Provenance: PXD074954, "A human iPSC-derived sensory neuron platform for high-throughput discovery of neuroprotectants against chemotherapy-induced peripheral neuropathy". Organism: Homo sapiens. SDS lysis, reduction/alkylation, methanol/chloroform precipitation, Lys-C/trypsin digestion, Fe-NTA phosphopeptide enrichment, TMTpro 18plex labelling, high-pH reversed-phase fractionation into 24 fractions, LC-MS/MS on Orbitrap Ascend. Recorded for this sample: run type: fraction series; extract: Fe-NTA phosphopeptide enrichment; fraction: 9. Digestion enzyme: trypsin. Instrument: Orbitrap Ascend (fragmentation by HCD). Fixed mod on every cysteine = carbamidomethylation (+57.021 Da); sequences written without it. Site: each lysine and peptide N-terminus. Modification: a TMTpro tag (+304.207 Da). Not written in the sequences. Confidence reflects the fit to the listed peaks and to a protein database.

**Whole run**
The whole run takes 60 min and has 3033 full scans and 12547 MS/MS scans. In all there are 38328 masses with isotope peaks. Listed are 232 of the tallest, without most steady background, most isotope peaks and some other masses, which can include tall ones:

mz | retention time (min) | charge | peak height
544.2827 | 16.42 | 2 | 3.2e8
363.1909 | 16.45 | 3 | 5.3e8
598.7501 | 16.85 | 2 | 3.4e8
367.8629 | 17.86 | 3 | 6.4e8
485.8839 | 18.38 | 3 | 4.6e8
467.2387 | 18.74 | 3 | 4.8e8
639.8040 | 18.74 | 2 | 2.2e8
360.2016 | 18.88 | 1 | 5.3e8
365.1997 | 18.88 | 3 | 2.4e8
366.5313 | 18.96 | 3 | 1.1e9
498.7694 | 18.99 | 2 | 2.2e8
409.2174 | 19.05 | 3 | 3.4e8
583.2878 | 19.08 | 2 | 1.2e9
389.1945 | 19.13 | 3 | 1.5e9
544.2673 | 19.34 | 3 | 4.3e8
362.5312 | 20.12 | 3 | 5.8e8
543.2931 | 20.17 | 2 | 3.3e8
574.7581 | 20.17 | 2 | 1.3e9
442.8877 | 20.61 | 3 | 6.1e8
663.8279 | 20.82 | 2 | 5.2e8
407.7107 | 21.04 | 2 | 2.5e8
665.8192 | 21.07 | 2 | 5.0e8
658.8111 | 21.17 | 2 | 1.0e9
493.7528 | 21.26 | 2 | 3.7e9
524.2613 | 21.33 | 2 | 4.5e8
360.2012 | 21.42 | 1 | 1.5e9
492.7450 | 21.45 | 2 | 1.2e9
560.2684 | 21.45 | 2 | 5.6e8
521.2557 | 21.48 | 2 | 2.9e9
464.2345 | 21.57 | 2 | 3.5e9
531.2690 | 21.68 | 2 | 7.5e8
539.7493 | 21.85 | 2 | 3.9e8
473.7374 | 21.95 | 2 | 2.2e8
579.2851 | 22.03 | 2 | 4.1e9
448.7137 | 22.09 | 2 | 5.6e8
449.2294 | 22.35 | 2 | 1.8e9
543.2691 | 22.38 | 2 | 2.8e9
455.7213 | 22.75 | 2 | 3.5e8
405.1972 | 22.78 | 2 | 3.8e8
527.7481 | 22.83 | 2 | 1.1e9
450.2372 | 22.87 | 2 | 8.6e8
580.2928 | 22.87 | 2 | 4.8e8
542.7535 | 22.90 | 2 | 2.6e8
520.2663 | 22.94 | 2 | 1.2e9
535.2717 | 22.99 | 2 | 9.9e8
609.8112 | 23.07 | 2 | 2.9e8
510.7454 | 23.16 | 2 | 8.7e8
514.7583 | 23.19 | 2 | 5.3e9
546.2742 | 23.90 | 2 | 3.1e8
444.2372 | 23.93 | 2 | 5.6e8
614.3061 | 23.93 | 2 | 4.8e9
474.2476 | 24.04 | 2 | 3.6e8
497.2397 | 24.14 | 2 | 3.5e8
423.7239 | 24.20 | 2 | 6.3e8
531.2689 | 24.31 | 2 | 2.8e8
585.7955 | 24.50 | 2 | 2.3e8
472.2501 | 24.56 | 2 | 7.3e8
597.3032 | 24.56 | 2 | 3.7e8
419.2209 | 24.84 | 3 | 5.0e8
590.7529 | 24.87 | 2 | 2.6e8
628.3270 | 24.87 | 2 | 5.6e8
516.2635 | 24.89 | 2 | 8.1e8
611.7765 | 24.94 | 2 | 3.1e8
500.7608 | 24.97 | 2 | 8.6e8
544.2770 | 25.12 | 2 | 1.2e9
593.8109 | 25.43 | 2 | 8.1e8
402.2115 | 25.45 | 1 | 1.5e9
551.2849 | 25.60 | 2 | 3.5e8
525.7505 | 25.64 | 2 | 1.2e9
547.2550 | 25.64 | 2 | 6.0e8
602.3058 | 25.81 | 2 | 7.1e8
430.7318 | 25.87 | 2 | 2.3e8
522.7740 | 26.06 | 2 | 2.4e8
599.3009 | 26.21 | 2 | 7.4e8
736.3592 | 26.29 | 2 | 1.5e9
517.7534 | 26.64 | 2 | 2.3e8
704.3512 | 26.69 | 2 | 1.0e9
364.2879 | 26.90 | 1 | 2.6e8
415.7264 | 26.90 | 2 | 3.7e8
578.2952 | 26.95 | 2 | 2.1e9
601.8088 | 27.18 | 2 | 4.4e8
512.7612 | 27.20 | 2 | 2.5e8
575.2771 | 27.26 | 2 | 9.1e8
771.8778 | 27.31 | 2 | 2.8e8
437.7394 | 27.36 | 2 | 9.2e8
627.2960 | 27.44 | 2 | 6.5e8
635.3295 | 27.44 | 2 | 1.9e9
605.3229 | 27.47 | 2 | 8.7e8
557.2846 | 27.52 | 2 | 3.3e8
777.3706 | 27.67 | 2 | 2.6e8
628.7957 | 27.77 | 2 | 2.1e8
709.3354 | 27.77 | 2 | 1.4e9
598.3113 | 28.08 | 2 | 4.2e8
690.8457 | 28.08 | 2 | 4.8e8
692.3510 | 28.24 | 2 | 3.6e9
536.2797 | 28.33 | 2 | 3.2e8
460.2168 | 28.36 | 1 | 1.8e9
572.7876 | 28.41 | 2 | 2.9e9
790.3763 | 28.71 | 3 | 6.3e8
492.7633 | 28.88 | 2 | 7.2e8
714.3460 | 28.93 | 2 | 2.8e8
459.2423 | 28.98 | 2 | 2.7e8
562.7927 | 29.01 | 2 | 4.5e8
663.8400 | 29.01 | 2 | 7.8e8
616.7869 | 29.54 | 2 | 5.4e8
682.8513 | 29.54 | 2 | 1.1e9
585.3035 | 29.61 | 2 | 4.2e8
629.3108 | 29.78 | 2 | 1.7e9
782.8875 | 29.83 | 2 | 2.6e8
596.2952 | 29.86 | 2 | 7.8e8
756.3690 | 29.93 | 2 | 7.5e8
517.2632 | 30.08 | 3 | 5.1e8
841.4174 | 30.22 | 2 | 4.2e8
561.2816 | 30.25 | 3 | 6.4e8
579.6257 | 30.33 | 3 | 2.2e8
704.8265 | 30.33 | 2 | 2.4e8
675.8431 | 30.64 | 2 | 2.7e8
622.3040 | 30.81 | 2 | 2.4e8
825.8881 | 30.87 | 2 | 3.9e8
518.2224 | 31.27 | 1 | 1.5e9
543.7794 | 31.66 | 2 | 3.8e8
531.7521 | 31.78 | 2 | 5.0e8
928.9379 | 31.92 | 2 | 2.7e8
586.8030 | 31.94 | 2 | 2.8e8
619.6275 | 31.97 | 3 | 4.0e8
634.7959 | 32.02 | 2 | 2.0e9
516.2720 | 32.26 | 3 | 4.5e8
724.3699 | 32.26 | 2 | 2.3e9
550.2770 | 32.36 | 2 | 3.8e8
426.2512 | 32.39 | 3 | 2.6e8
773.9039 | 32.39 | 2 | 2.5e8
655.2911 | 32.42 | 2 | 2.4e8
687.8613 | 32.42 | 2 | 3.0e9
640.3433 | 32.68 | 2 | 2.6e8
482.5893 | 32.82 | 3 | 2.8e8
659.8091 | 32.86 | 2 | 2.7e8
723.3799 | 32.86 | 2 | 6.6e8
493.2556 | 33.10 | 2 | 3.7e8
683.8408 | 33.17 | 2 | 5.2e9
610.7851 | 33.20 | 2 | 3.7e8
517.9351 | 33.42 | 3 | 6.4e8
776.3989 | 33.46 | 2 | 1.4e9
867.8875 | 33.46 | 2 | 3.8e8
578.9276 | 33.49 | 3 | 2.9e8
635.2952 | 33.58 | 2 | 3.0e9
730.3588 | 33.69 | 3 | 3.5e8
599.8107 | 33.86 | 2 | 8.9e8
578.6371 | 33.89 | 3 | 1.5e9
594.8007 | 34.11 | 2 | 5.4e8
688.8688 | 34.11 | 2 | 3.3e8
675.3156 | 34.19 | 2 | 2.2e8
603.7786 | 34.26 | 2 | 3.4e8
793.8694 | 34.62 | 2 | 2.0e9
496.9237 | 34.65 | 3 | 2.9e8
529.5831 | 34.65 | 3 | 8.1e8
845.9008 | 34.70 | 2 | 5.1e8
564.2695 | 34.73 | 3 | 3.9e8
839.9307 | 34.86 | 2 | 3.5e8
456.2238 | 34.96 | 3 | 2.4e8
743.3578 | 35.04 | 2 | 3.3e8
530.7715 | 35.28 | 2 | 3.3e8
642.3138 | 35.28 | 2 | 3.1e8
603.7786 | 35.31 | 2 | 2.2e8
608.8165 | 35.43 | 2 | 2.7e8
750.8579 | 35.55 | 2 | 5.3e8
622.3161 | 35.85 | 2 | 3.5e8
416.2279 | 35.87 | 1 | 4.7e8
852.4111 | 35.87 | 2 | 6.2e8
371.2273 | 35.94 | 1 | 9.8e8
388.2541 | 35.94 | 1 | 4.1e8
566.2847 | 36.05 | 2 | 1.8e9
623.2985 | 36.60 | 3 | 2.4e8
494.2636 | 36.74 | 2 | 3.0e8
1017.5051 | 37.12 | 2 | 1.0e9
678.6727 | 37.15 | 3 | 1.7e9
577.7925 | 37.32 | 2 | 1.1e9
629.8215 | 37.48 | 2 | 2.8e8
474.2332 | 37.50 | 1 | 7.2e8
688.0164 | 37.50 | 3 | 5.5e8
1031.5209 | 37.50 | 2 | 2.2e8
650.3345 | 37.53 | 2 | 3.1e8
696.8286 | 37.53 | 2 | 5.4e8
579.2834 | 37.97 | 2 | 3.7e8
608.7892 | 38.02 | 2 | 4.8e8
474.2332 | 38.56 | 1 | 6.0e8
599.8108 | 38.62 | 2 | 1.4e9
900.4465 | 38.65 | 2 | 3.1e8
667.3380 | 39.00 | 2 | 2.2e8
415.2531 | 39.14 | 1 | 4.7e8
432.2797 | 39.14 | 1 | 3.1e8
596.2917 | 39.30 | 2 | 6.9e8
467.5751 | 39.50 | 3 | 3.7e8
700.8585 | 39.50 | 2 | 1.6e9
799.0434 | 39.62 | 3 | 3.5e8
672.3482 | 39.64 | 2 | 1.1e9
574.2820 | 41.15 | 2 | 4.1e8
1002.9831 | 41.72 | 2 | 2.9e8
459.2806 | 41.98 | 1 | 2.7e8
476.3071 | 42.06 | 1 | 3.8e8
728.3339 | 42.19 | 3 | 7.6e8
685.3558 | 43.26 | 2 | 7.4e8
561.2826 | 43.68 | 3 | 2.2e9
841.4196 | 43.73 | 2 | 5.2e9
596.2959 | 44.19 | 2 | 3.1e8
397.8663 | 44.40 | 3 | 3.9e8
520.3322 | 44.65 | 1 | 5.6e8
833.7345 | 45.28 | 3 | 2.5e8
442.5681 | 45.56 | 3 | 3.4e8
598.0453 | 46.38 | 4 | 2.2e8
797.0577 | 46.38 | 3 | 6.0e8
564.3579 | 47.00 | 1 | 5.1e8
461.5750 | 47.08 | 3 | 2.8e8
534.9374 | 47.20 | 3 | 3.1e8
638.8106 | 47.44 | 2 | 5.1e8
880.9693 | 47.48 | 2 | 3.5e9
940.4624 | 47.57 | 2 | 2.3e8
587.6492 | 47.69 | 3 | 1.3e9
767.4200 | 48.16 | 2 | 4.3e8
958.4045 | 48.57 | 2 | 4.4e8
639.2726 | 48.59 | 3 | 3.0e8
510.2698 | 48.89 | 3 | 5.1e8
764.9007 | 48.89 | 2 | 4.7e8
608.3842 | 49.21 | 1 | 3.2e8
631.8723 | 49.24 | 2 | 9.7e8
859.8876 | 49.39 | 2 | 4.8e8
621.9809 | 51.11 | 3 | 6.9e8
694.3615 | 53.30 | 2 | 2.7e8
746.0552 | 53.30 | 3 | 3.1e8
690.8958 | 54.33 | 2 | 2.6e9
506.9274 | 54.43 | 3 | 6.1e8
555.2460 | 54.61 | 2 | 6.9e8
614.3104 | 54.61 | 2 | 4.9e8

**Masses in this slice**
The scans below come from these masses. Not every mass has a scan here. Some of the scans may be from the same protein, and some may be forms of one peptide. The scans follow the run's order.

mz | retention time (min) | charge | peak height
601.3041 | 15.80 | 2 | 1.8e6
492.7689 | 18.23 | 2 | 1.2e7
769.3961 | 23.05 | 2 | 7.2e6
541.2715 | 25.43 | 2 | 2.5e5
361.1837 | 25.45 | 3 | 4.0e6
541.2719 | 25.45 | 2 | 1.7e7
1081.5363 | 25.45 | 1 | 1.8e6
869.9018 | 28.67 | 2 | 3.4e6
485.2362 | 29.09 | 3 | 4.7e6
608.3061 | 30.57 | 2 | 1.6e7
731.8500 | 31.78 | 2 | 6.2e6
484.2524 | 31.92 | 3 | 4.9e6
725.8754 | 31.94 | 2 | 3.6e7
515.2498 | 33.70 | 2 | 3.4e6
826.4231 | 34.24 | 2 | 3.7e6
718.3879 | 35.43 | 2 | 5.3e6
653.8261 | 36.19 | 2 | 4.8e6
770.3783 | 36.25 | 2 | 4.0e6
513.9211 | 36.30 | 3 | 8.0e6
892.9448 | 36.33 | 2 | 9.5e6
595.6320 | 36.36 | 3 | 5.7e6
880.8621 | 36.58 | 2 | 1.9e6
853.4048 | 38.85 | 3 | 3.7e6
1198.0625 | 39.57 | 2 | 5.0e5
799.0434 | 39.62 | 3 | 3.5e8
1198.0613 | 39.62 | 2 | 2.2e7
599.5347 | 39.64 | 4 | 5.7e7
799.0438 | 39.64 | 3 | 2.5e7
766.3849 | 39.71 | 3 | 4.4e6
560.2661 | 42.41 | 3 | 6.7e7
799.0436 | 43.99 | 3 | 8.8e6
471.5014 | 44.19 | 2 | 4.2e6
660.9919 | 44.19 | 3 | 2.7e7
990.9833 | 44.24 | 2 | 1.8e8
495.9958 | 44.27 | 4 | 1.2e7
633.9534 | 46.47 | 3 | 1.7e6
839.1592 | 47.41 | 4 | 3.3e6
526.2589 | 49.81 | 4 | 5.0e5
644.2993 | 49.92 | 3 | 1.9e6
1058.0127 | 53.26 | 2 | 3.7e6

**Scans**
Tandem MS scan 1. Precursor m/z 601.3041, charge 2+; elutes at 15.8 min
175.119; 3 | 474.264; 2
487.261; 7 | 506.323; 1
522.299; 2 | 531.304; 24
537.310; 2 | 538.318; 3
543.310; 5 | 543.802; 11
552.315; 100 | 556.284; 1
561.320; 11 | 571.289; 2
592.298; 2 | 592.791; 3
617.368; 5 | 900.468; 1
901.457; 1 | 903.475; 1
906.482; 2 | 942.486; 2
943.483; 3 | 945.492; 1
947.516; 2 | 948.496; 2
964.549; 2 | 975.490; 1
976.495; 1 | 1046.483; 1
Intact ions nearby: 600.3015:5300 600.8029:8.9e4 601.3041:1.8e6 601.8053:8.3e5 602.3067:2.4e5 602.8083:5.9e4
Assignments:
175.119,y1
487.261,y4
556.284,y5-H3PO4
617.368,b3-H3PO4
552.315,p-H3PO4 2+
592.298,p-H2O 2+
592.791,p-NH3 2+
Peptide matches:
1. SRS[Phospho]PSQR [85%]
2. S[Phospho]RSPSQR [10%]
From: Serine/arginine-rich splicing factor 12 (SRSF12, Q8WXF0)

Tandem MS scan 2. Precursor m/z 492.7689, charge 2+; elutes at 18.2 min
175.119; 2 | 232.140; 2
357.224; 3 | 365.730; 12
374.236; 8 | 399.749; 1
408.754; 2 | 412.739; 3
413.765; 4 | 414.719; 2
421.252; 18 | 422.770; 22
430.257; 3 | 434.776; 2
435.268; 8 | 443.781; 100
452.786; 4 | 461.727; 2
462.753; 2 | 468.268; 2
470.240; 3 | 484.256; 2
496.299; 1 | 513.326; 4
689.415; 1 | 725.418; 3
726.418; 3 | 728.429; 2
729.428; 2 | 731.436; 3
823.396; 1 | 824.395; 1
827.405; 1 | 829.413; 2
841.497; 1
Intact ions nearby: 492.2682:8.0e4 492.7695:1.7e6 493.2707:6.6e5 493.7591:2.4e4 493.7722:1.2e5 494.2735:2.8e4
Assignments: no assignments
Peptide matches: not identified

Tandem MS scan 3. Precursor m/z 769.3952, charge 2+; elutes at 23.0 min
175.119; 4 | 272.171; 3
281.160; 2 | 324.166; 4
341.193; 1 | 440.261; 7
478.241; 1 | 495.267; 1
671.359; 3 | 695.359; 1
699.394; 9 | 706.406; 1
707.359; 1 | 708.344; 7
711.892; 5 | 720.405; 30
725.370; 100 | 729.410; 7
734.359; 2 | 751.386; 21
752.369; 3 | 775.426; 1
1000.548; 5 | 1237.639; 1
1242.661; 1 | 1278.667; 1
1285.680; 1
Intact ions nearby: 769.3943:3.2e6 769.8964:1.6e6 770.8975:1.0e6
Assignments:
175.119,y1
440.261,y4
775.426,b5
1000.548,b7-H3PO4
720.405,p-H3PO4 2+
Peptide matches:
1. AAQAERS[Phospho]PPAR [90%]
From: Zinc finger protein 445 (ZNF445, P59923)

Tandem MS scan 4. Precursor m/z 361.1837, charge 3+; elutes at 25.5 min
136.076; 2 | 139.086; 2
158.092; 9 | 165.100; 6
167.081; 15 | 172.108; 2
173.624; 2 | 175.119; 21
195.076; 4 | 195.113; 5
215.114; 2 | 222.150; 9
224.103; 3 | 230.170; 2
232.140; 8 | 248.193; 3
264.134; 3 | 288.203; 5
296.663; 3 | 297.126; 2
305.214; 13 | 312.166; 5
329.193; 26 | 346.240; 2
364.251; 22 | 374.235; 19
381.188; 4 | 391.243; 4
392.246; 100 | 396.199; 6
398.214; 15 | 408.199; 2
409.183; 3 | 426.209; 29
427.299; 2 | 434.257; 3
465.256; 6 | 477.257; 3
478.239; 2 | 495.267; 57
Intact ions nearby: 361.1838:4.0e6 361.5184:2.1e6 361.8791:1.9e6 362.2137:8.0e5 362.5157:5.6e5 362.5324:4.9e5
Assignments:
175.119,y1
232.140,y2
329.193,y3
165.100,y3 2+
297.126,y5 2+
392.246,b1
158.092,y1-NH3
215.114,y2-NH3
312.166,y3-NH3
398.214,y4-H3PO4
495.267,y5-H3PO4
296.663,y6-H3PO4 2+
364.251,a1
195.113,internal-PP
305.214,tag ion
Peptide matches:
1. SPPS[Phospho]PGR [99%]
From: Lamin-B2 (LMNB2, Q03252) (or a close relative)

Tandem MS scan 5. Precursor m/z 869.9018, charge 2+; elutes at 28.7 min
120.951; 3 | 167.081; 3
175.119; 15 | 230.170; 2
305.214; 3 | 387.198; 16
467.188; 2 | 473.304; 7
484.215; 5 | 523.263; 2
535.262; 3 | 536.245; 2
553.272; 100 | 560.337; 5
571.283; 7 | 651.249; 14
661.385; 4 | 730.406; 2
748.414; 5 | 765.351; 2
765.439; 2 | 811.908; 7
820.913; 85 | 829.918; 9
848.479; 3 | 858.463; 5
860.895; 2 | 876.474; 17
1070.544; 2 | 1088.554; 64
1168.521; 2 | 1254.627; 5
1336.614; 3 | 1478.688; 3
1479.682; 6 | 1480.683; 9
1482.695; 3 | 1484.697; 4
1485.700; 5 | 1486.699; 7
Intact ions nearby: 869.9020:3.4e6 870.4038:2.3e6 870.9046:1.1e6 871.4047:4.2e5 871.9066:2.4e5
Assignments:
175.119,y1
387.198,y3
651.249,y5
473.304,b2
560.337,b3
661.385,b4
748.414,b5
876.474,b6
1088.554,b8
553.272,y5-H3PO4
765.351,y7-H3PO4
1168.521,y11-H3PO4
730.406,b5-H2O
858.463,b6-H2O
1070.544,b8-H2O
1254.627,b10-H3PO4
848.479,a6
820.913,p-H3PO4 2+
860.895,p-H2O 2+
305.214,tag ion
Peptide matches:
1. PASTSQPDPS[Phospho]PDR [99%]
From: B-cell lymphoma 3 protein (BCL3, P20749)

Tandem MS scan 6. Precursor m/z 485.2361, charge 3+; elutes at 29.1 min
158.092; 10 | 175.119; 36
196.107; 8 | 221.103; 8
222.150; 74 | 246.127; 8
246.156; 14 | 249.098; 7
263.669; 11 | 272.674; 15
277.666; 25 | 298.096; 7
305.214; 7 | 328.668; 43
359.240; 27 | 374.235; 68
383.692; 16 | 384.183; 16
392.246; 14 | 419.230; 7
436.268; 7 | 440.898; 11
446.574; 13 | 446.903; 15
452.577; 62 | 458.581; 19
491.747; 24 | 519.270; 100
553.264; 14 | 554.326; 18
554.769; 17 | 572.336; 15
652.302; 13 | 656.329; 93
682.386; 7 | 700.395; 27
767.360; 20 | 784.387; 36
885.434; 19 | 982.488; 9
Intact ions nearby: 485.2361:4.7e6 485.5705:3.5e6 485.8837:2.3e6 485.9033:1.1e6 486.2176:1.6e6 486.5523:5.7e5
Assignments: no assignments
Peptide matches: none found

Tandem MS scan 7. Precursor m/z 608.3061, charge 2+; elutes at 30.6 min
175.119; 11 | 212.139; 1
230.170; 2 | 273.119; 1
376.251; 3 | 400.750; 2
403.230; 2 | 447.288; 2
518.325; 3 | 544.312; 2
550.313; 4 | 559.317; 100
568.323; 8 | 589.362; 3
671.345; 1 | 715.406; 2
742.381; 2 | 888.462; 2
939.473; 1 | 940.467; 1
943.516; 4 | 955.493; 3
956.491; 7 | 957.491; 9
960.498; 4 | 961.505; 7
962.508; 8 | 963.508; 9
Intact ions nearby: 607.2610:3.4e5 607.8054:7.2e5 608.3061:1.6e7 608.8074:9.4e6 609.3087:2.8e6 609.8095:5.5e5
Assignments:
175.119,y1
403.230,y3
376.251,b1
447.288,b2
518.325,b3
589.362,b4
273.119,y2-NH3
671.345,y7-H3PO4
742.381,y8-H3PO4
715.406,b6-H3PO4
943.516,b8-H3PO4
559.317,p-H3PO4 2+
Peptide matches:
1. AAAAGS[Phospho]LDR [99%]
From: Inner nuclear membrane protein Man1 (LEMD3, Q9Y2U8)

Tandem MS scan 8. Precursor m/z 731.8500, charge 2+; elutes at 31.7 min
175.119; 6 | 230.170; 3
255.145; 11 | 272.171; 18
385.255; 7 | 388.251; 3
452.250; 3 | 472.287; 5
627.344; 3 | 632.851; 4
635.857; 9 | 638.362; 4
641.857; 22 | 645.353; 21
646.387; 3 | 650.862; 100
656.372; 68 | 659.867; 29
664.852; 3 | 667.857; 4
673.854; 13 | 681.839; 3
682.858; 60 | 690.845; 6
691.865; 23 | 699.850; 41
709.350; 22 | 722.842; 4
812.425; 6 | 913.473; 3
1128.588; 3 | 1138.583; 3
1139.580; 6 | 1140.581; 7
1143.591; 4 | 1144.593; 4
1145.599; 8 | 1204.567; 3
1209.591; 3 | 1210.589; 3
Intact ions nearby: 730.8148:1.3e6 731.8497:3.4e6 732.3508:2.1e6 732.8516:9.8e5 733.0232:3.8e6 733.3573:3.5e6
Assignments:
175.119,y1
272.171,y2
385.255,y3
472.287,y4
656.372,y6
452.250,b1
255.145,y2-NH3
638.362,y6-H2O
812.425,y8-H3PO4
913.473,y9-H3PO4
709.350,b4-H3PO4
682.858,p-H3PO4 2+
699.850,p-CH4SO 2+
722.842,p-H2O 2+
Peptide matches:
1. M[Oxidation]TSS[Phospho]PSSIPR [95%]
From: Fibrinogen silencer-binding protein (FSBP, O95073)

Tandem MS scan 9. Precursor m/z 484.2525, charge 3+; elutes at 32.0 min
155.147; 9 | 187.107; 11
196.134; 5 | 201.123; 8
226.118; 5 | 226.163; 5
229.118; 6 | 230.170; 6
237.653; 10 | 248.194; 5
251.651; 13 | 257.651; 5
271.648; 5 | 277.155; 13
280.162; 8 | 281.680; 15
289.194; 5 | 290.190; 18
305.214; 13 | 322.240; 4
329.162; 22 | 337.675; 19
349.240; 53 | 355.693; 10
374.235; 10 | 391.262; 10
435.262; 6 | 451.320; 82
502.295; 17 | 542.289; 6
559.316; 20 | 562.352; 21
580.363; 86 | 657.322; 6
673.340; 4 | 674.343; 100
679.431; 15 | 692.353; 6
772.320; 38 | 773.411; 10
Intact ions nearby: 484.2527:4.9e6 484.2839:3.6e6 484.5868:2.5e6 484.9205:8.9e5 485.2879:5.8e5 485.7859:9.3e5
Assignments:
451.320,y1
226.163,y1 2+
580.363,y2
679.431,y3
772.320,b4
562.352,y2-H2O
281.680,y2-H2O 2+
502.295,b2-H3PO4
559.316,b3-H3PO4
674.343,b4-H3PO4
773.411,b5-H3PO4
201.123,internal-VE-CO
229.118,internal-VE
305.214,tag ion
Peptide matches:
1. S[Phospho]QGDVEK [99%]
From: Ankyrin repeat and SAM domain-containing protein 1A (ANKS1A, Q92625)

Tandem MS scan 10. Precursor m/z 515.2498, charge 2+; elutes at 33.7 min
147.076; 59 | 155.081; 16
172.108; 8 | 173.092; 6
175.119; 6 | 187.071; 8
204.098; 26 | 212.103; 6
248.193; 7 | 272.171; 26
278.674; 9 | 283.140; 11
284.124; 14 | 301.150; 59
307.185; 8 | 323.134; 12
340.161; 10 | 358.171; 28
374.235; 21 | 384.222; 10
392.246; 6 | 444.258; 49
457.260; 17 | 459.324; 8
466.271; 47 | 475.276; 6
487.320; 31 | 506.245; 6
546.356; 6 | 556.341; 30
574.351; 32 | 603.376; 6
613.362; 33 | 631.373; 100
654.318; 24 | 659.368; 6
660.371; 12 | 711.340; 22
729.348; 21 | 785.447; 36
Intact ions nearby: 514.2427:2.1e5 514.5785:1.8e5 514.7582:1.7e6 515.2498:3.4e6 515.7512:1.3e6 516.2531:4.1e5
Assignments:
147.076,y1
204.098,y2
301.150,y3
358.171,y4
729.348,b4
187.071,y2-NH3
283.140,y3-H2O
284.124,y3-NH3
340.161,y4-H2O
487.320,b2-H3PO4
574.351,b3-H3PO4
654.318,b3-H2O
631.373,b4-H3PO4
711.340,b4-H2O
785.447,b6-H3PO4
506.245,p-H2O 2+
155.081,internal-GP
212.103,internal-GPG
Peptide matches:
1. S[Phospho]LSGPGQ [95%]
From: Actin-related protein 2/3 complex subunit 3 (ARPC3, O15145)

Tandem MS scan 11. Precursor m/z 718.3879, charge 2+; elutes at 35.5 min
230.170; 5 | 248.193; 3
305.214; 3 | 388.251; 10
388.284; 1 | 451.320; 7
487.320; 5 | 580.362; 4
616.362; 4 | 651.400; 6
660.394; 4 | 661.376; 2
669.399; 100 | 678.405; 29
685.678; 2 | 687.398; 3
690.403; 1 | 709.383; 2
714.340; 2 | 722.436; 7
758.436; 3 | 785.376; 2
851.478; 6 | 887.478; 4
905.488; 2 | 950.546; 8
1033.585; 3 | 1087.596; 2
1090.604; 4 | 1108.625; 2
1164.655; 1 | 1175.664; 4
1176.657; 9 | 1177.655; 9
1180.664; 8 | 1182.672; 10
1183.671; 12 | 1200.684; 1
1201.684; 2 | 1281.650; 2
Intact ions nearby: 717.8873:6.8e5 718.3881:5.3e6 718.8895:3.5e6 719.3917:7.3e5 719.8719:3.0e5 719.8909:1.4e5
Assignments:
451.320,y1
580.362,y2
651.400,y3
722.436,y4
851.478,y5
950.546,y6
714.340,b3
785.376,b4
487.320,b2-H3PO4
616.362,b3-H3PO4
687.398,b4-H3PO4
758.436,b5-H3PO4
887.478,b6-H3PO4
669.399,p-H3PO4 2+
709.383,p-H2O 2+
305.214,tag ion
Peptide matches:
1. T[Phospho]VEAAEK [99%]
From: Ribosome quality control complex subunit NEMF (NEMF, O60524)

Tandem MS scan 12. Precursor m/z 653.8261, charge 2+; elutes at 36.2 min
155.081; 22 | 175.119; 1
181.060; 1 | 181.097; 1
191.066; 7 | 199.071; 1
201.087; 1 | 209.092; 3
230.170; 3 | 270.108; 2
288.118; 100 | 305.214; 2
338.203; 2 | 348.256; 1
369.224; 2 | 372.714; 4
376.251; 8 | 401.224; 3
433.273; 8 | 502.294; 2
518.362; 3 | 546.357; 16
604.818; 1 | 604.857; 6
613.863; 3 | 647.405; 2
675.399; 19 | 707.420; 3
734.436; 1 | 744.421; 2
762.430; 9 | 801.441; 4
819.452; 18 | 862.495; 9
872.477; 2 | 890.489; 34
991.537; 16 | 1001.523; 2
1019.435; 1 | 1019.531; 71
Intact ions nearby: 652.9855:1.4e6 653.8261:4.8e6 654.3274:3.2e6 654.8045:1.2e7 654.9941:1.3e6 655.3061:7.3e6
Assignments:
191.066,y2
288.118,y3
376.251,b1
433.273,b2
546.357,b3
675.399,b4
762.430,b5
819.452,b6
890.489,b7
1019.531,b8
270.108,y3-H2O
744.421,b5-H2O
801.441,b6-H2O
872.477,b7-H2O
1001.523,b8-H2O
348.256,a1
518.362,a3
647.405,a4
734.436,a5
862.495,a7
991.537,a8
155.081,internal-PG
201.087,internal-AE
305.214,tag ion
Peptide matches:
1. AGLESGAEPGD [99%]
From: H/ACA ribonucleoprotein complex subunit DKC1 (DKC1, O60832)

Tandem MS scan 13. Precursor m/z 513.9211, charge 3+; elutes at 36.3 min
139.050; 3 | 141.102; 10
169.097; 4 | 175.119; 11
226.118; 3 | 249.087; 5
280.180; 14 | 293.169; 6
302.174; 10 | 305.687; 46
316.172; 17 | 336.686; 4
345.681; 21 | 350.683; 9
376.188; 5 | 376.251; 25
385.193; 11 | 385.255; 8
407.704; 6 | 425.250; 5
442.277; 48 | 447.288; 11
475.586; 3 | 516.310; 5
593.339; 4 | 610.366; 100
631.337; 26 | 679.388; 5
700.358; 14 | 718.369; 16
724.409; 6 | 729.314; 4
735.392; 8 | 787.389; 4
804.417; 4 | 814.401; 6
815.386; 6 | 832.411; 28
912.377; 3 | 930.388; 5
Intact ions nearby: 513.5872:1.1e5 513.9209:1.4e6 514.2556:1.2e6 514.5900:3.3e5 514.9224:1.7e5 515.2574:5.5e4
Assignments:
175.119,y1
385.255,y3
442.277,y4
610.366,y6
305.687,y6 2+
724.409,y7
376.251,b1
447.288,b2
729.314,b4
930.388,b6
425.250,y4-NH3
593.339,y6-NH3
516.310,b3-H3PO4
631.337,b4-H3PO4
718.369,b5-H3PO4
832.411,b6-H3PO4
912.377,b6-H2O
141.102,internal-PA-CO
169.097,internal-PA
226.118,internal-PAG
Peptide matches:
1. AAS[Phospho]DSNPAGPLR [99%]
From: Methyltransferase-like protein 22 (METTL22, Q9BUU2)

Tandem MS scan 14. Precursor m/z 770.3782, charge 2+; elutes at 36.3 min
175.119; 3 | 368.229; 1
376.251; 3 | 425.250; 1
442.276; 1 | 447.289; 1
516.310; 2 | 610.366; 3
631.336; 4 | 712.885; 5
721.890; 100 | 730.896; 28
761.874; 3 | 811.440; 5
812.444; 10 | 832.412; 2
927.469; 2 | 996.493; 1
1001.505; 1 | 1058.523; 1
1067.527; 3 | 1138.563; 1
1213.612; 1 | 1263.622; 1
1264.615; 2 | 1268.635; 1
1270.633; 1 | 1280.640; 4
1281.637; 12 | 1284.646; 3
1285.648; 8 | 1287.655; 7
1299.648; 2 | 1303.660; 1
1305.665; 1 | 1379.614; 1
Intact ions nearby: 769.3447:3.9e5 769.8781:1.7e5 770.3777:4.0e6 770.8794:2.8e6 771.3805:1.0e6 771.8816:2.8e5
Same neutral mass as scan 13, at another charge and at about the same time. The peaks in common include that scan's b1, b2, y1, y4 and y6.
Assignments:
175.119,y1
442.276,y4
610.366,y6
811.440,y8
376.251,b1
447.289,b2
368.229,y3-NH3
425.250,y4-NH3
516.310,b3-H3PO4
631.336,b4-H3PO4
832.412,b6-H3PO4
Peptide matches:
1. AAS[Phospho]DSNPAGPLR [90%]
From: Methyltransferase-like protein 22 (METTL22, Q9BUU2)

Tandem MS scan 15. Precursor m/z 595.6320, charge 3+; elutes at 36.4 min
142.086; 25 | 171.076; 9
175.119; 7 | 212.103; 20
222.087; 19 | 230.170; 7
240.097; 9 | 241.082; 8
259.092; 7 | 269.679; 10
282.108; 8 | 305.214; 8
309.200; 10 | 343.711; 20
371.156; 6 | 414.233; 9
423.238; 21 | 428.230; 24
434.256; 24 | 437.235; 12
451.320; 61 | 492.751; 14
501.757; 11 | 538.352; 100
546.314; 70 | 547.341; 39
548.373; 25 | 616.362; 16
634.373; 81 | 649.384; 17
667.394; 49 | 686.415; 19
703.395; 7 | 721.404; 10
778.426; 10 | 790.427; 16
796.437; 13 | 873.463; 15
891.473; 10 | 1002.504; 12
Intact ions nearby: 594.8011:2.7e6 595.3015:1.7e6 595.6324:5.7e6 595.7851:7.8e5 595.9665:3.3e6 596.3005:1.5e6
Assignments:
451.320,y1
538.352,y2
269.679,y2 2+
667.394,y3
796.437,y4
434.256,b1
547.341,b2
634.373,b3
721.404,b4
649.384,y3-H2O
778.426,y4-H2O
616.362,b3-H2O
703.395,b4-H2O
790.427,b5-H3PO4
891.473,b6-H3PO4
241.082,internal-EE-H2O
259.092,internal-EE
305.214,tag ion
Peptide matches:
1. ELSSS[Phospho]TEESK [80%]
2. ELSSST[Phospho]EESK [15%]
From: Transcription factor HIVEP2 (HIVEP2, P31629)

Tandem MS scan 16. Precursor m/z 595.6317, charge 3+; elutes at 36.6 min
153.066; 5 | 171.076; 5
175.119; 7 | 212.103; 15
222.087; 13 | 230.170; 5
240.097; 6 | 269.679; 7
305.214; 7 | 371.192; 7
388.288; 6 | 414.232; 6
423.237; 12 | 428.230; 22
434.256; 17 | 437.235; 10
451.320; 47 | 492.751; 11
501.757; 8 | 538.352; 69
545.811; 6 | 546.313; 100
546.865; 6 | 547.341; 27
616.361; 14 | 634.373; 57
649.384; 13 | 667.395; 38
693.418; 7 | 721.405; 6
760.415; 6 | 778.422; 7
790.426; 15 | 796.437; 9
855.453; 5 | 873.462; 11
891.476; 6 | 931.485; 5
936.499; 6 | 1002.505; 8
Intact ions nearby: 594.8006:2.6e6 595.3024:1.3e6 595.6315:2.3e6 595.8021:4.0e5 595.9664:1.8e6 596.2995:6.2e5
Assignments:
451.320,y1
538.352,y2
269.679,y2 2+
667.395,y3
796.437,y4
434.256,b1
547.341,b2
634.373,b3
721.405,b4
649.384,y3-H2O
778.422,y4-H2O
616.361,b3-H2O
790.426,b5-H3PO4
891.476,b6-H3PO4
305.214,tag ion
Peptide matches:
1. ELSSS[Phospho]TEESK [85%]
2. ELSSST[Phospho]EESK [10%]
From: Transcription factor HIVEP2 (HIVEP2, P31629)

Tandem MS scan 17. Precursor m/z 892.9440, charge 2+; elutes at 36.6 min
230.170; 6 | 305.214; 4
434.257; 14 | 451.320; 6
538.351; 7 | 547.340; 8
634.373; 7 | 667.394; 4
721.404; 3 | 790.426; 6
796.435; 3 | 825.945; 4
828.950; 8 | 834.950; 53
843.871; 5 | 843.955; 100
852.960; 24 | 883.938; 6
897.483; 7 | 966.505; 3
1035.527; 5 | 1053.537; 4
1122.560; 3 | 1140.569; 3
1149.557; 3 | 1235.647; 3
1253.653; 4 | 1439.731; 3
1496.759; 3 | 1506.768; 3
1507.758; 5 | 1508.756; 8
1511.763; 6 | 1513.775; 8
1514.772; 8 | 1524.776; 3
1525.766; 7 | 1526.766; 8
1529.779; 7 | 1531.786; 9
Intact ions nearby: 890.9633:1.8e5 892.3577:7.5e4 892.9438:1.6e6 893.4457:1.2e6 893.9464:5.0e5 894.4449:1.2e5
Same neutral mass as scan 16, in a different charge state and at about the same time. Shared peaks include that scan's b1, b2, b3, b4, y1, y2, y3 and y4.
Assignments:
451.320,y1
538.351,y2
667.394,y3
796.435,y4
897.483,y5
434.257,b1
547.340,b2
634.373,b3
721.404,b4
966.505,y6-H3PO4
1053.537,y7-H3PO4
1140.569,y8-H3PO4
1253.653,y9-H3PO4
790.426,b5-H3PO4
1149.557,b8-H3PO4
843.955,p-H3PO4 2+
883.938,p-H2O 2+
305.214,tag ion
Peptide matches:
1. ELSSS[Phospho]TEESK [95%]
From: Transcription factor HIVEP2 (HIVEP2, P31629)

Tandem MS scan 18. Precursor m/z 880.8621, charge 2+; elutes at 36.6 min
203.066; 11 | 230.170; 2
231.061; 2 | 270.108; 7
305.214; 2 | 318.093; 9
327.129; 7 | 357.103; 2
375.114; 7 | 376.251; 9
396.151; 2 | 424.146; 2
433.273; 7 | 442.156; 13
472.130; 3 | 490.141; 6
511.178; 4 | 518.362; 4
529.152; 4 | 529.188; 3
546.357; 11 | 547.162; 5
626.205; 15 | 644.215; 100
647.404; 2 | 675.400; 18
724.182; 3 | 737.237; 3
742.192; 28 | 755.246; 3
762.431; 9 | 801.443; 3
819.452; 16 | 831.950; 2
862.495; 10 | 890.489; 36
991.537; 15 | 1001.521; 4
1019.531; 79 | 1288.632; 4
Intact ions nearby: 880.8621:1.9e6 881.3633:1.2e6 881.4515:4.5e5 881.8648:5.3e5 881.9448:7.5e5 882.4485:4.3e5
Against scan 12, this peptide measures about 454.07 Da heavier. Shared peaks include scan 12's b1, b2, b3, b4, b5, b6, b7 and b8. Moved by the same mass: scan 12's y3 to 742.192 (y7 here).
Assignments:
742.192,y7
376.251,b1
433.273,b2
546.357,b3
675.400,b4
762.431,b5
819.452,b6
890.489,b7
1019.531,b8
1288.632,b11
203.066,y2-H3PO4
318.093,y3-H3PO4
375.114,y4-H3PO4
490.141,y5-H3PO4
547.162,y6-H3PO4
644.215,y7-H3PO4
724.182,y7-H2O
801.443,b6-H2O
1001.521,b8-H2O
518.362,a3
647.404,a4
862.495,a7
991.537,a8
270.108,internal-PGD
327.129,internal-PGDG
442.156,internal-PGDGD
305.214,tag ion
Peptide matches:
1. AGLESGAEPGDGDS[Phospho]D [99%]
From: H/ACA ribonucleoprotein complex subunit DKC1 (DKC1, O60832)

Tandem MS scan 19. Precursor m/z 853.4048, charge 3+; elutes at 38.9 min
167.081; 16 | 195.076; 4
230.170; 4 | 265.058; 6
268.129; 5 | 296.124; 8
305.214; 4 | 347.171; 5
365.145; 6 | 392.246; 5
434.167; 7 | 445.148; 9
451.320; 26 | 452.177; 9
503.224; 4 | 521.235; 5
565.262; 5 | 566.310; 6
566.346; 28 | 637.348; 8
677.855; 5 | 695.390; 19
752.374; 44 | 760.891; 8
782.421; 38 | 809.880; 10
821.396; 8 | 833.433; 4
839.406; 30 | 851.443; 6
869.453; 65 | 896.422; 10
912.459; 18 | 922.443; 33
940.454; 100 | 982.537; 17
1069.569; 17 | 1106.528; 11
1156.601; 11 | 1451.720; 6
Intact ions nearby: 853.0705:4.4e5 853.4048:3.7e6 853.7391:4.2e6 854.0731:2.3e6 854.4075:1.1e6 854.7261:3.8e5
Assignments:
451.320,y1
566.346,y2
695.390,y3
782.421,y4
869.453,y5
982.537,y6
1069.569,y7
1156.601,y8
677.855,y10 2+
809.880,y12 2+
392.246,b1
566.310,b3
637.348,b4
752.374,b5
839.406,b6
940.454,b7
851.443,y5-H2O
760.891,y12-H3PO4 2+
821.396,b6-H2O
922.443,b7-H2O
1106.528,b9-H3PO4
912.459,a7
265.058,internal-PS[Phospho]
305.214,tag ion
Peptide matches:
1. SSSADSTPS[Phospho]PTSSLSSEDK [98%]
From: Protein Daple (CCDC88C, Q9P219)

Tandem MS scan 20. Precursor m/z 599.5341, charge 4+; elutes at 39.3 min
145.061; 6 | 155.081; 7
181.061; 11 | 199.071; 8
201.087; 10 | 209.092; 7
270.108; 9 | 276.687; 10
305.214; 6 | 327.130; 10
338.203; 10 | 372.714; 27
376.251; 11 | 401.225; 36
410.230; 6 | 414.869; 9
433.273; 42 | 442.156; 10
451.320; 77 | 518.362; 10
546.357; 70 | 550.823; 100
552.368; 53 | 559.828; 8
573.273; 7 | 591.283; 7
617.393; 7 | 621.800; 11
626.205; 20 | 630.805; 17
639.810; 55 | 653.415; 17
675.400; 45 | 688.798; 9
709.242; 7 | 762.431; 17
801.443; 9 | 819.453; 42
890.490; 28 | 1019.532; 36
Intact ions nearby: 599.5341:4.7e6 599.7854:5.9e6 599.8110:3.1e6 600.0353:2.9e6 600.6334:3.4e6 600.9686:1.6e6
Compared with scan 18, the neutral mass is about 634.40 Da heavier. The peaks in common include that scan's b1, b2, b3, b4, b5, b6, b7 and b8.
Assignments:
451.320,y1
552.368,y2
276.687,y2 2+
653.415,y3
688.798,y10 2+
376.251,b1
433.273,b2
546.357,b3
675.400,b4
762.431,b5
819.453,b6
890.490,b7
1019.532,b8
591.283,y9-H3PO4 2+
639.810,y10-H3PO4 2+
801.443,b6-H2O
518.362,a3
145.061,internal-SG
155.081,internal-PG
201.087,internal-AE
270.108,internal-PGD
327.130,internal-PGDG
442.156,internal-PGDGD
305.214,tag ion
Peptide matches:
1. AGLESGAEPGDGDS[Phospho]DTTK [98%]
From: H/ACA ribonucleoprotein complex subunit DKC1 (DKC1, O60832)

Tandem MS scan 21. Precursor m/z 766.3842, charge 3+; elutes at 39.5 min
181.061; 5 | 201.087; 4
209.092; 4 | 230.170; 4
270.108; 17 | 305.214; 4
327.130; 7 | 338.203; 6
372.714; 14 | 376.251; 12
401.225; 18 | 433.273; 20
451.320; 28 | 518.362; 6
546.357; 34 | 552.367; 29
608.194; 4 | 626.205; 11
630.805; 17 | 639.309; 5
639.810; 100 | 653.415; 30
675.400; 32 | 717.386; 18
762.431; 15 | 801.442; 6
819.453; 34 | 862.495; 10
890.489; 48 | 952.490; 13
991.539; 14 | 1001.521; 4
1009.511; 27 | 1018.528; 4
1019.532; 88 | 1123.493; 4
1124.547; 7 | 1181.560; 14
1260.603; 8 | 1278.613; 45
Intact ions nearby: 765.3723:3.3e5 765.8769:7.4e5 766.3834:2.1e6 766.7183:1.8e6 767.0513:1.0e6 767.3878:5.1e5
Relative to scan 20, the neutral mass is about 97.98 Da lighter. Shared peaks include that scan's b4, b5, b6, b7, b8, y1, y2 and y3. Shifted by that mass, divided by the ion's charge: scan 20's y10 2+ to 639.810.
Assignments:
451.320,y1
552.367,y2
653.415,y3
952.490,y6
1009.511,y7
1124.547,y8
1181.560,y9
1278.613,y10
639.810,y10 2+
376.251,b1
433.273,b2
546.357,b3
675.400,b4
762.431,b5
819.453,b6
890.489,b7
1019.532,b8
1260.603,y10-H2O
630.805,y10-H2O 2+
801.442,b6-H2O
1001.521,b8-H2O
518.362,a3
862.495,a7
991.539,a8
201.087,internal-AE
270.108,internal-PGD
327.130,internal-PGDG
305.214,tag ion
Peptide matches:
1. AGLESGAEPGDGDS[Dehydrated]DTTK [80%]
From: H/ACA ribonucleoprotein complex subunit DKC1 (DKC1, O60832), if the peptide is right

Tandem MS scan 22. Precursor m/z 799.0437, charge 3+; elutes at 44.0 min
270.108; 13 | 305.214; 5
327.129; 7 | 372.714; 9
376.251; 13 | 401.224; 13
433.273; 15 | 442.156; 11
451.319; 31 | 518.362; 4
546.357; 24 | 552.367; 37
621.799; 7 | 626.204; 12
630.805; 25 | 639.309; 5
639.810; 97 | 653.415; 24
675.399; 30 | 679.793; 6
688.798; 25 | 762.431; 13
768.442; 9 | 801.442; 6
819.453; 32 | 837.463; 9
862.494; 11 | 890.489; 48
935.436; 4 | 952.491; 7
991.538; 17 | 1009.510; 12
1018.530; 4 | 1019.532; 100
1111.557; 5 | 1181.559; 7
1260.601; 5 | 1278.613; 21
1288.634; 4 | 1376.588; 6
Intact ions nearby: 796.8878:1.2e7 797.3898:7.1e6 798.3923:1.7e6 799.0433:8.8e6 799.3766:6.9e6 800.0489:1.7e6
Same neutral mass as scan 20, in a different charge state, but 5 min later. Recurring here: that scan's b5, b6, b7, b8, y1, y2, y3 and y10 2+.
Assignments:
451.319,y1
552.367,y2
653.415,y3
768.442,y4
935.436,y5
1376.588,y10
688.798,y10 2+
376.251,b1
433.273,b2
546.357,b3
675.399,b4
762.431,b5
819.453,b6
890.489,b7
1019.532,b8
1288.634,b11
837.463,y5-H3PO4
952.491,y6-H3PO4
1009.510,y7-H3PO4
1181.559,y9-H3PO4
1278.613,y10-H3PO4
639.810,y10-H3PO4 2+
679.793,y10-H2O 2+
801.442,b6-H2O
518.362,a3
862.494,a7
991.538,a8
270.108,internal-PGD
327.129,internal-PGDG
442.156,internal-PGDGD
305.214,tag ion
Peptide matches:
1. AGLESGAEPGDGDS[Phospho]DTTK [99%]
From: H/ACA ribonucleoprotein complex subunit DKC1 (DKC1, O60832)

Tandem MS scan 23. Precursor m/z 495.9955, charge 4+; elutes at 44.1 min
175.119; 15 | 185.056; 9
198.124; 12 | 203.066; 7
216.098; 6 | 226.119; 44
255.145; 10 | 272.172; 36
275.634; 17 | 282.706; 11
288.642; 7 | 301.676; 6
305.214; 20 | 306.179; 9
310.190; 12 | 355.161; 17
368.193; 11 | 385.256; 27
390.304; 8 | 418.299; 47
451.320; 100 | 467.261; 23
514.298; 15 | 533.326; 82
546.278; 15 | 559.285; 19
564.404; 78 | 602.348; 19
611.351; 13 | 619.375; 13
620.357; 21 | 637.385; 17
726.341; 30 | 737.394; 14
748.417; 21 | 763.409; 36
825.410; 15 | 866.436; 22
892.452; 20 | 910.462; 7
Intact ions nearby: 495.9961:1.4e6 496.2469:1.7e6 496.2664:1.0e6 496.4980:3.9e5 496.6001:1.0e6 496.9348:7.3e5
Assignments:
175.119,y1
272.172,y2
385.256,y3
514.298,y4
611.351,y5
306.179,y5 2+
418.299,b1
533.326,b2
620.357,b3
748.417,b4
255.145,y2-NH3
910.462,y8-H3PO4
602.348,b3-H2O
390.304,a1
355.161,internal-PQE
305.214,tag ion
Peptide matches:
1. LDSQPQETS[Phospho]PELPR [85%]
2. LDSQPQET[Phospho]SPELPR [10%]
From: TRAF-type zinc finger domain-containing protein 1 (TRAFD1, O14545)

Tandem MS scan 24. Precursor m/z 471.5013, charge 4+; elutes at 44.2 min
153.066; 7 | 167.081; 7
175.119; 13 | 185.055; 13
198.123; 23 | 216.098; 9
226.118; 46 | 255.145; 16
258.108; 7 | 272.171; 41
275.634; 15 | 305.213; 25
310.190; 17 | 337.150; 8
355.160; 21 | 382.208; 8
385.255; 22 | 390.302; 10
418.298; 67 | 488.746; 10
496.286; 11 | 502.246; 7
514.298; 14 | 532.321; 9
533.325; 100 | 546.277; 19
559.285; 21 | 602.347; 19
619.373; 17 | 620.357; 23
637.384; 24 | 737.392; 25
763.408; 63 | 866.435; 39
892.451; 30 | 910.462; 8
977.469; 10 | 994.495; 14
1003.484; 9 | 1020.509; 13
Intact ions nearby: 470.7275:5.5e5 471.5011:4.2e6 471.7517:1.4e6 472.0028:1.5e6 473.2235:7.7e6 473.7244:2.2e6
Compared with scan 23, the neutral mass is about 97.98 Da lighter. Recurring here: scan 23's b1, b2, b3, y1, y2, y3 and y4.
Assignments:
175.119,y1
272.171,y2
385.255,y3
514.298,y4
910.462,y8
418.298,b1
533.325,b2
620.357,b3
255.145,y2-NH3
496.286,y4-H2O
763.408,y7-H2O
382.208,y7-H2O 2+
892.451,y8-H2O
1020.509,y9-H2O
559.285,y10-H2O 2+
602.347,b3-H2O
390.302,a1
167.081,internal-S[Dehydrated]P
198.123,internal-QP-CO
216.098,internal-SQ
226.118,internal-QP
258.108,internal-QE
337.150,internal-PQE-H2O
355.160,internal-PQE
305.213,tag ion
Peptide matches:
1. LDSQPQETS[Dehydrated]PELPR [55%]
2. LDSQPQET[Dehydrated]SPELPR [30%]
From: TRAF-type zinc finger domain-containing protein 1 (TRAFD1, O14545)

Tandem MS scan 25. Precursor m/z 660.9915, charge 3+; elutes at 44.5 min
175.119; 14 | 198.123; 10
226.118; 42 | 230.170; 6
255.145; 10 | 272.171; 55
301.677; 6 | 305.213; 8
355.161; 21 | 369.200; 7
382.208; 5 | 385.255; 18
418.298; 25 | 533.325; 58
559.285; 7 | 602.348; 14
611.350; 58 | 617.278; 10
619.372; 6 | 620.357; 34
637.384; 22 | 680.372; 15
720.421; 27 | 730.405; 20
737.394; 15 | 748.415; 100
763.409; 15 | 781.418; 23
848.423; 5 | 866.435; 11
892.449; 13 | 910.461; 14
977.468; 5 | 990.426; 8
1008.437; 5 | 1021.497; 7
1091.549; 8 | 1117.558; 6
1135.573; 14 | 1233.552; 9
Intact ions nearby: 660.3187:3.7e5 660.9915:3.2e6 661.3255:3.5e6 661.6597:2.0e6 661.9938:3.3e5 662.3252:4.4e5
Same neutral mass as scan 23, at another charge and at about the same time. Recurring here: that scan's b1, b2, b3, b4, y1, y2, y3 and y5.
Assignments:
175.119,y1
272.171,y2
385.255,y3
611.350,y5
1008.437,y8
1233.552,y10
617.278,y10 2+
418.298,b1
533.325,b2
620.357,b3
748.415,b4
255.145,y2-NH3
680.372,y6-H3PO4
781.418,y7-H3PO4
910.461,y8-H3PO4
990.426,y8-H2O
1135.573,y10-H3PO4
602.348,b3-H2O
730.405,b4-H2O
720.421,a4
198.123,internal-QP-CO
226.118,internal-QP
355.161,internal-PQE
305.213,tag ion
Peptide matches:
1. LDSQPQETS[Phospho]PELPR [99%]
From: TRAF-type zinc finger domain-containing protein 1 (TRAFD1, O14545)

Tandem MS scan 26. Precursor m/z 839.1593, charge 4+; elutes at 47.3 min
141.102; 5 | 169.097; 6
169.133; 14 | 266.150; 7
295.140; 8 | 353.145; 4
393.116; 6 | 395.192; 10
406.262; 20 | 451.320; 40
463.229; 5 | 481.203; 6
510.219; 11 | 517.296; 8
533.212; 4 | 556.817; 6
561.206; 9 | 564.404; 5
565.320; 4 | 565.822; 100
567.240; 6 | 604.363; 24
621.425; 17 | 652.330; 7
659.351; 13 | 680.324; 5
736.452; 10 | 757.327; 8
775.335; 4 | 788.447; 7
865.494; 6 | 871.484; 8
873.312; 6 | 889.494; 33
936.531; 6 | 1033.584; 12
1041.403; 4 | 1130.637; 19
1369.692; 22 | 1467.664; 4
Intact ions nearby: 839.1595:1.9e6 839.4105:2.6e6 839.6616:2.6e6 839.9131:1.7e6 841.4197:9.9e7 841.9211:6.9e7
Assignments:
451.320,y1
564.404,y2
621.425,y3
736.452,y4
865.494,y5
936.531,y6
1033.584,y7
517.296,y7 2+
1130.637,y8
565.822,y8 2+
406.262,b1
604.363,b3
788.447,b5
889.494,b6
1467.664,b11
556.817,y8-H2O 2+
871.484,b6-H2O
1369.692,b11-H3PO4
141.102,internal-PA-CO
169.097,internal-PA
266.150,internal-PAP
393.116,internal-PNT[Phospho]
395.192,internal-PPAE
510.219,internal-PPAED
561.206,internal-PNT[Phospho]PA
567.240,internal-PPAEDG
Peptide matches:
1. TPTPSTPGDT[Phospho]QPNT[Phospho]PAPVPPAEDGIK [90%]
2. TPTPST[Phospho]PGDTQPNT[Phospho]PAPVPPAEDGIK [5%]
From: Chromodomain-helicase-DNA-binding protein 4 (CHD4, Q14839)

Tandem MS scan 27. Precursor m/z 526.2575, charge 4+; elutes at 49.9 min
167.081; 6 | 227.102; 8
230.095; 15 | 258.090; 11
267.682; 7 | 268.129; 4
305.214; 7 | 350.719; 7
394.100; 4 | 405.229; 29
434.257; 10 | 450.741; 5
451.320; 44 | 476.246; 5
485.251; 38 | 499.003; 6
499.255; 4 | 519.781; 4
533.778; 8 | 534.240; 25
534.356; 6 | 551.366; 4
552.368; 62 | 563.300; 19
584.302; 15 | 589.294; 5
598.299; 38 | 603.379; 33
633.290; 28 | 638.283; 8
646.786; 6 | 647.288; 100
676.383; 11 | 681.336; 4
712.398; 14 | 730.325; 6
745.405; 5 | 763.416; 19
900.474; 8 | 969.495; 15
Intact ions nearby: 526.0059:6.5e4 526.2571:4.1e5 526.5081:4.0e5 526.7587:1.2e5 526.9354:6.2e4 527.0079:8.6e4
Assignments:
451.320,y1
552.368,y2
712.398,y3
405.229,y4 2+
434.257,b1
563.300,b2
676.383,b3
763.416,b4
900.474,b5
450.741,b5 2+
534.240,b6 2+
647.288,b8 2+
534.356,y2-H2O
267.682,y2-H2O 2+
745.405,b4-H2O
969.495,b6-H3PO4
485.251,b6-H3PO4 2+
533.778,b7-H3PO4 2+
598.299,b8-H3PO4 2+
638.283,b8-H2O 2+
227.102,internal-PE
230.095,internal-PC-CO
258.090,internal-PC
394.100,internal-S[Phospho]PE
305.214,tag ion
Peptide matches:
1. EELSHS[Phospho]PEPCTK [99%]
From: Lysine-specific demethylase 5C (KDM5C, P41229)

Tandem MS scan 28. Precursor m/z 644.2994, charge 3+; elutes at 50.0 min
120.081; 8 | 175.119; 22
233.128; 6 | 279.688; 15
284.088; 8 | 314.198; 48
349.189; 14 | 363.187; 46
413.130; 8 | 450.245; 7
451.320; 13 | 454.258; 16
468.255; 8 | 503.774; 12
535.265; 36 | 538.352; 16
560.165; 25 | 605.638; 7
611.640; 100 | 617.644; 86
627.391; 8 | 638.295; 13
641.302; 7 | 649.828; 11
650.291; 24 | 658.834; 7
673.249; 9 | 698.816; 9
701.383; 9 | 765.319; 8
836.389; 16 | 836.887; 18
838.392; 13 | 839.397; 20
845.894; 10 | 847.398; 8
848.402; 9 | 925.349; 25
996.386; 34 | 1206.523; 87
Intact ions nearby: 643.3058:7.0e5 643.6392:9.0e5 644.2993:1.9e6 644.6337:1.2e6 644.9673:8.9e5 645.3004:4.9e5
Assignments:
175.119,y1
535.265,y4
650.291,y5
765.319,y6
925.349,y7
996.386,y8
1206.523,y10
279.688,b2 2+
363.187,b3 2+
468.255,b5 2+
503.774,b6 2+
641.302,b8 2+
698.816,b9 2+
627.391,b3-H3PO4
314.198,b3-H3PO4 2+
649.828,b9-H3PO4 2+
611.640,p-H3PO4 3+
638.295,p-H2O 3+
Peptide matches:
1. PRS[Phospho]PLACDDCSLR [99%]
From: Phosphatidylinositol polyphosphate 5-phosphatase type IV (INPP5E, Q9NRR6)

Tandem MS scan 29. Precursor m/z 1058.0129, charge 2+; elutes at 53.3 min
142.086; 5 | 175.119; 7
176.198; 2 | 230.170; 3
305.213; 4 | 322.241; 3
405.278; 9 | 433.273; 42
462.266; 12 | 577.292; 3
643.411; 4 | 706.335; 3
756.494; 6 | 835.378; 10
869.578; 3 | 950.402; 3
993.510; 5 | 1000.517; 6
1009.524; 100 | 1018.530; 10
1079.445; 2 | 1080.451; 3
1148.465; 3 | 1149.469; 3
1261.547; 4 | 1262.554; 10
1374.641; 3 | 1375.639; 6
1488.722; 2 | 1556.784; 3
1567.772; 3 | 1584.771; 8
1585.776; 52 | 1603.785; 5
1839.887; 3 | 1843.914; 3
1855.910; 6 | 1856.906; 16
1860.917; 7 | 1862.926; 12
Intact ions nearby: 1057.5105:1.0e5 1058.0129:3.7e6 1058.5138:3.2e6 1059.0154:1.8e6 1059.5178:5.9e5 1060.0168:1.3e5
Assignments: no assignments
Peptide matches: no reliable match

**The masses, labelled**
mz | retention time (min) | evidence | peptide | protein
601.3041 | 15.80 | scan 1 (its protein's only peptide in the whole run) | SRS[Phospho]PSQR (site uncertain) | SRSF12 (rests on one peptide)
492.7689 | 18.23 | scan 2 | no label | -
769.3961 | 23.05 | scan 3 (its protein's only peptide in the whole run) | AAQAERS[Phospho]PPAR | ZNF445 (rests on one peptide)
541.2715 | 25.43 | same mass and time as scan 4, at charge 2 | SPPS[Phospho]PGR | LMNB2 (or a close relative)
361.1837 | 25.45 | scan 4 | SPPS[Phospho]PGR | LMNB2 (or a close relative)
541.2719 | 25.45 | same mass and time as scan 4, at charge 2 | SPPS[Phospho]PGR | LMNB2 (or a close relative)
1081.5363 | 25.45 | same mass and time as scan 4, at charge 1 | SPPS[Phospho]PGR | LMNB2 (or a close relative)
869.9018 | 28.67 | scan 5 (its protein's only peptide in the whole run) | PASTSQPDPS[Phospho]PDR | BCL3 (rests on one peptide)
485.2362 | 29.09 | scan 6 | no label | -
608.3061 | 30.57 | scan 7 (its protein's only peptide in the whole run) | AAAAGS[Phospho]LDR | LEMD3 (rests on one peptide)
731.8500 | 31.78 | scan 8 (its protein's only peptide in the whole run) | M[Oxidation]TSS[Phospho]PSSIPR | FSBP (rests on one peptide)
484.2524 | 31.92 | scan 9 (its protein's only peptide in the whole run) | S[Phospho]QGDVEK | ANKS1A (rests on one peptide)
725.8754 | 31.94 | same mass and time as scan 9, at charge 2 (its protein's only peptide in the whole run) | S[Phospho]QGDVEK | ANKS1A (rests on one peptide)
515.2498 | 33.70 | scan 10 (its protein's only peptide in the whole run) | S[Phospho]LSGPGQ | ARPC3 (rests on one peptide)
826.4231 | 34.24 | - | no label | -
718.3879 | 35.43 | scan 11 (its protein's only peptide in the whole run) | T[Phospho]VEAAEK | NEMF (rests on one peptide)
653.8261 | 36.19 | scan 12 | AGLESGAEPGD | DKC1
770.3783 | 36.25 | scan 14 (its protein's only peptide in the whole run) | AAS[Phospho]DSNPAGPLR | METTL22 (rests on one peptide)
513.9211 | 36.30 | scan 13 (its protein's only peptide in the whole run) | AAS[Phospho]DSNPAGPLR | METTL22 (rests on one peptide)
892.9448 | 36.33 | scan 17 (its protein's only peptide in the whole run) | ELSSS[Phospho]TEESK | HIVEP2 (rests on one peptide)
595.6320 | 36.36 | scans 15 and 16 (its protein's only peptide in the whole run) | ELSSS[Phospho]TEESK (site uncertain) | HIVEP2 (rests on one peptide)
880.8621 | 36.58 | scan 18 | AGLESGAEPGDGDS[Phospho]D | DKC1
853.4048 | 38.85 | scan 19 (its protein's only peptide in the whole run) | SSSADSTPS[Phospho]PTSSLSSEDK | CCDC88C (rests on one peptide)
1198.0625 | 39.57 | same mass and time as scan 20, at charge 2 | AGLESGAEPGDGDS[Phospho]DTTK | DKC1
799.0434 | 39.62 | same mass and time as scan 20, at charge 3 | AGLESGAEPGDGDS[Phospho]DTTK | DKC1
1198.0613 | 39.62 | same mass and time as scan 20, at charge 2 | AGLESGAEPGDGDS[Phospho]DTTK | DKC1
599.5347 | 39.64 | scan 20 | AGLESGAEPGDGDS[Phospho]DTTK | DKC1
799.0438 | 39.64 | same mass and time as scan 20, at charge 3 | AGLESGAEPGDGDS[Phospho]DTTK | DKC1
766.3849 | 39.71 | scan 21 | AGLESGAEPGDGDS[Dehydrated]DTTK (uncertain) | DKC1, if the peptide is right
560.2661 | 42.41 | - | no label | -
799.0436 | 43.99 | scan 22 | AGLESGAEPGDGDS[Phospho]DTTK | DKC1
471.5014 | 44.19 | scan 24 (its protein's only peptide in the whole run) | LDSQPQETS[Dehydrated]PELPR (site uncertain) | TRAFD1 (rests on one peptide)
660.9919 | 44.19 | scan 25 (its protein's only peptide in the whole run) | LDSQPQETS[Phospho]PELPR | TRAFD1 (rests on one peptide)
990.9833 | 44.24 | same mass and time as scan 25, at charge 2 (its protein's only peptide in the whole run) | LDSQPQETS[Phospho]PELPR | TRAFD1 (rests on one peptide)
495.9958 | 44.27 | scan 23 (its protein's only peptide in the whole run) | LDSQPQETS[Phospho]PELPR (site uncertain) | TRAFD1 (rests on one peptide)
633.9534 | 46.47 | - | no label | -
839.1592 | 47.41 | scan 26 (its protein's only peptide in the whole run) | TPTPSTPGDT[Phospho]QPNT[Phospho]PAPVPPAEDGIK (site uncertain) | CHD4 (rests on one peptide)
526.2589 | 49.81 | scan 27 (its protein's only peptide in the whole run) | EELSHS[Phospho]PEPCTK | KDM5C (rests on one peptide)
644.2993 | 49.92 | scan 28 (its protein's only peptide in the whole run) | PRS[Phospho]PLACDDCSLR | INPP5E (rests on one peptide)
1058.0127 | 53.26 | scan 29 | no label | -

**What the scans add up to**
- Scans 12, 18, 20 and 22: 3 peptides of H/ACA ribonucleoprotein complex subunit DKC1 (DKC1, O60832). These scans cover residues 481-498 of its 514 residues. Scan 21 may belong here too.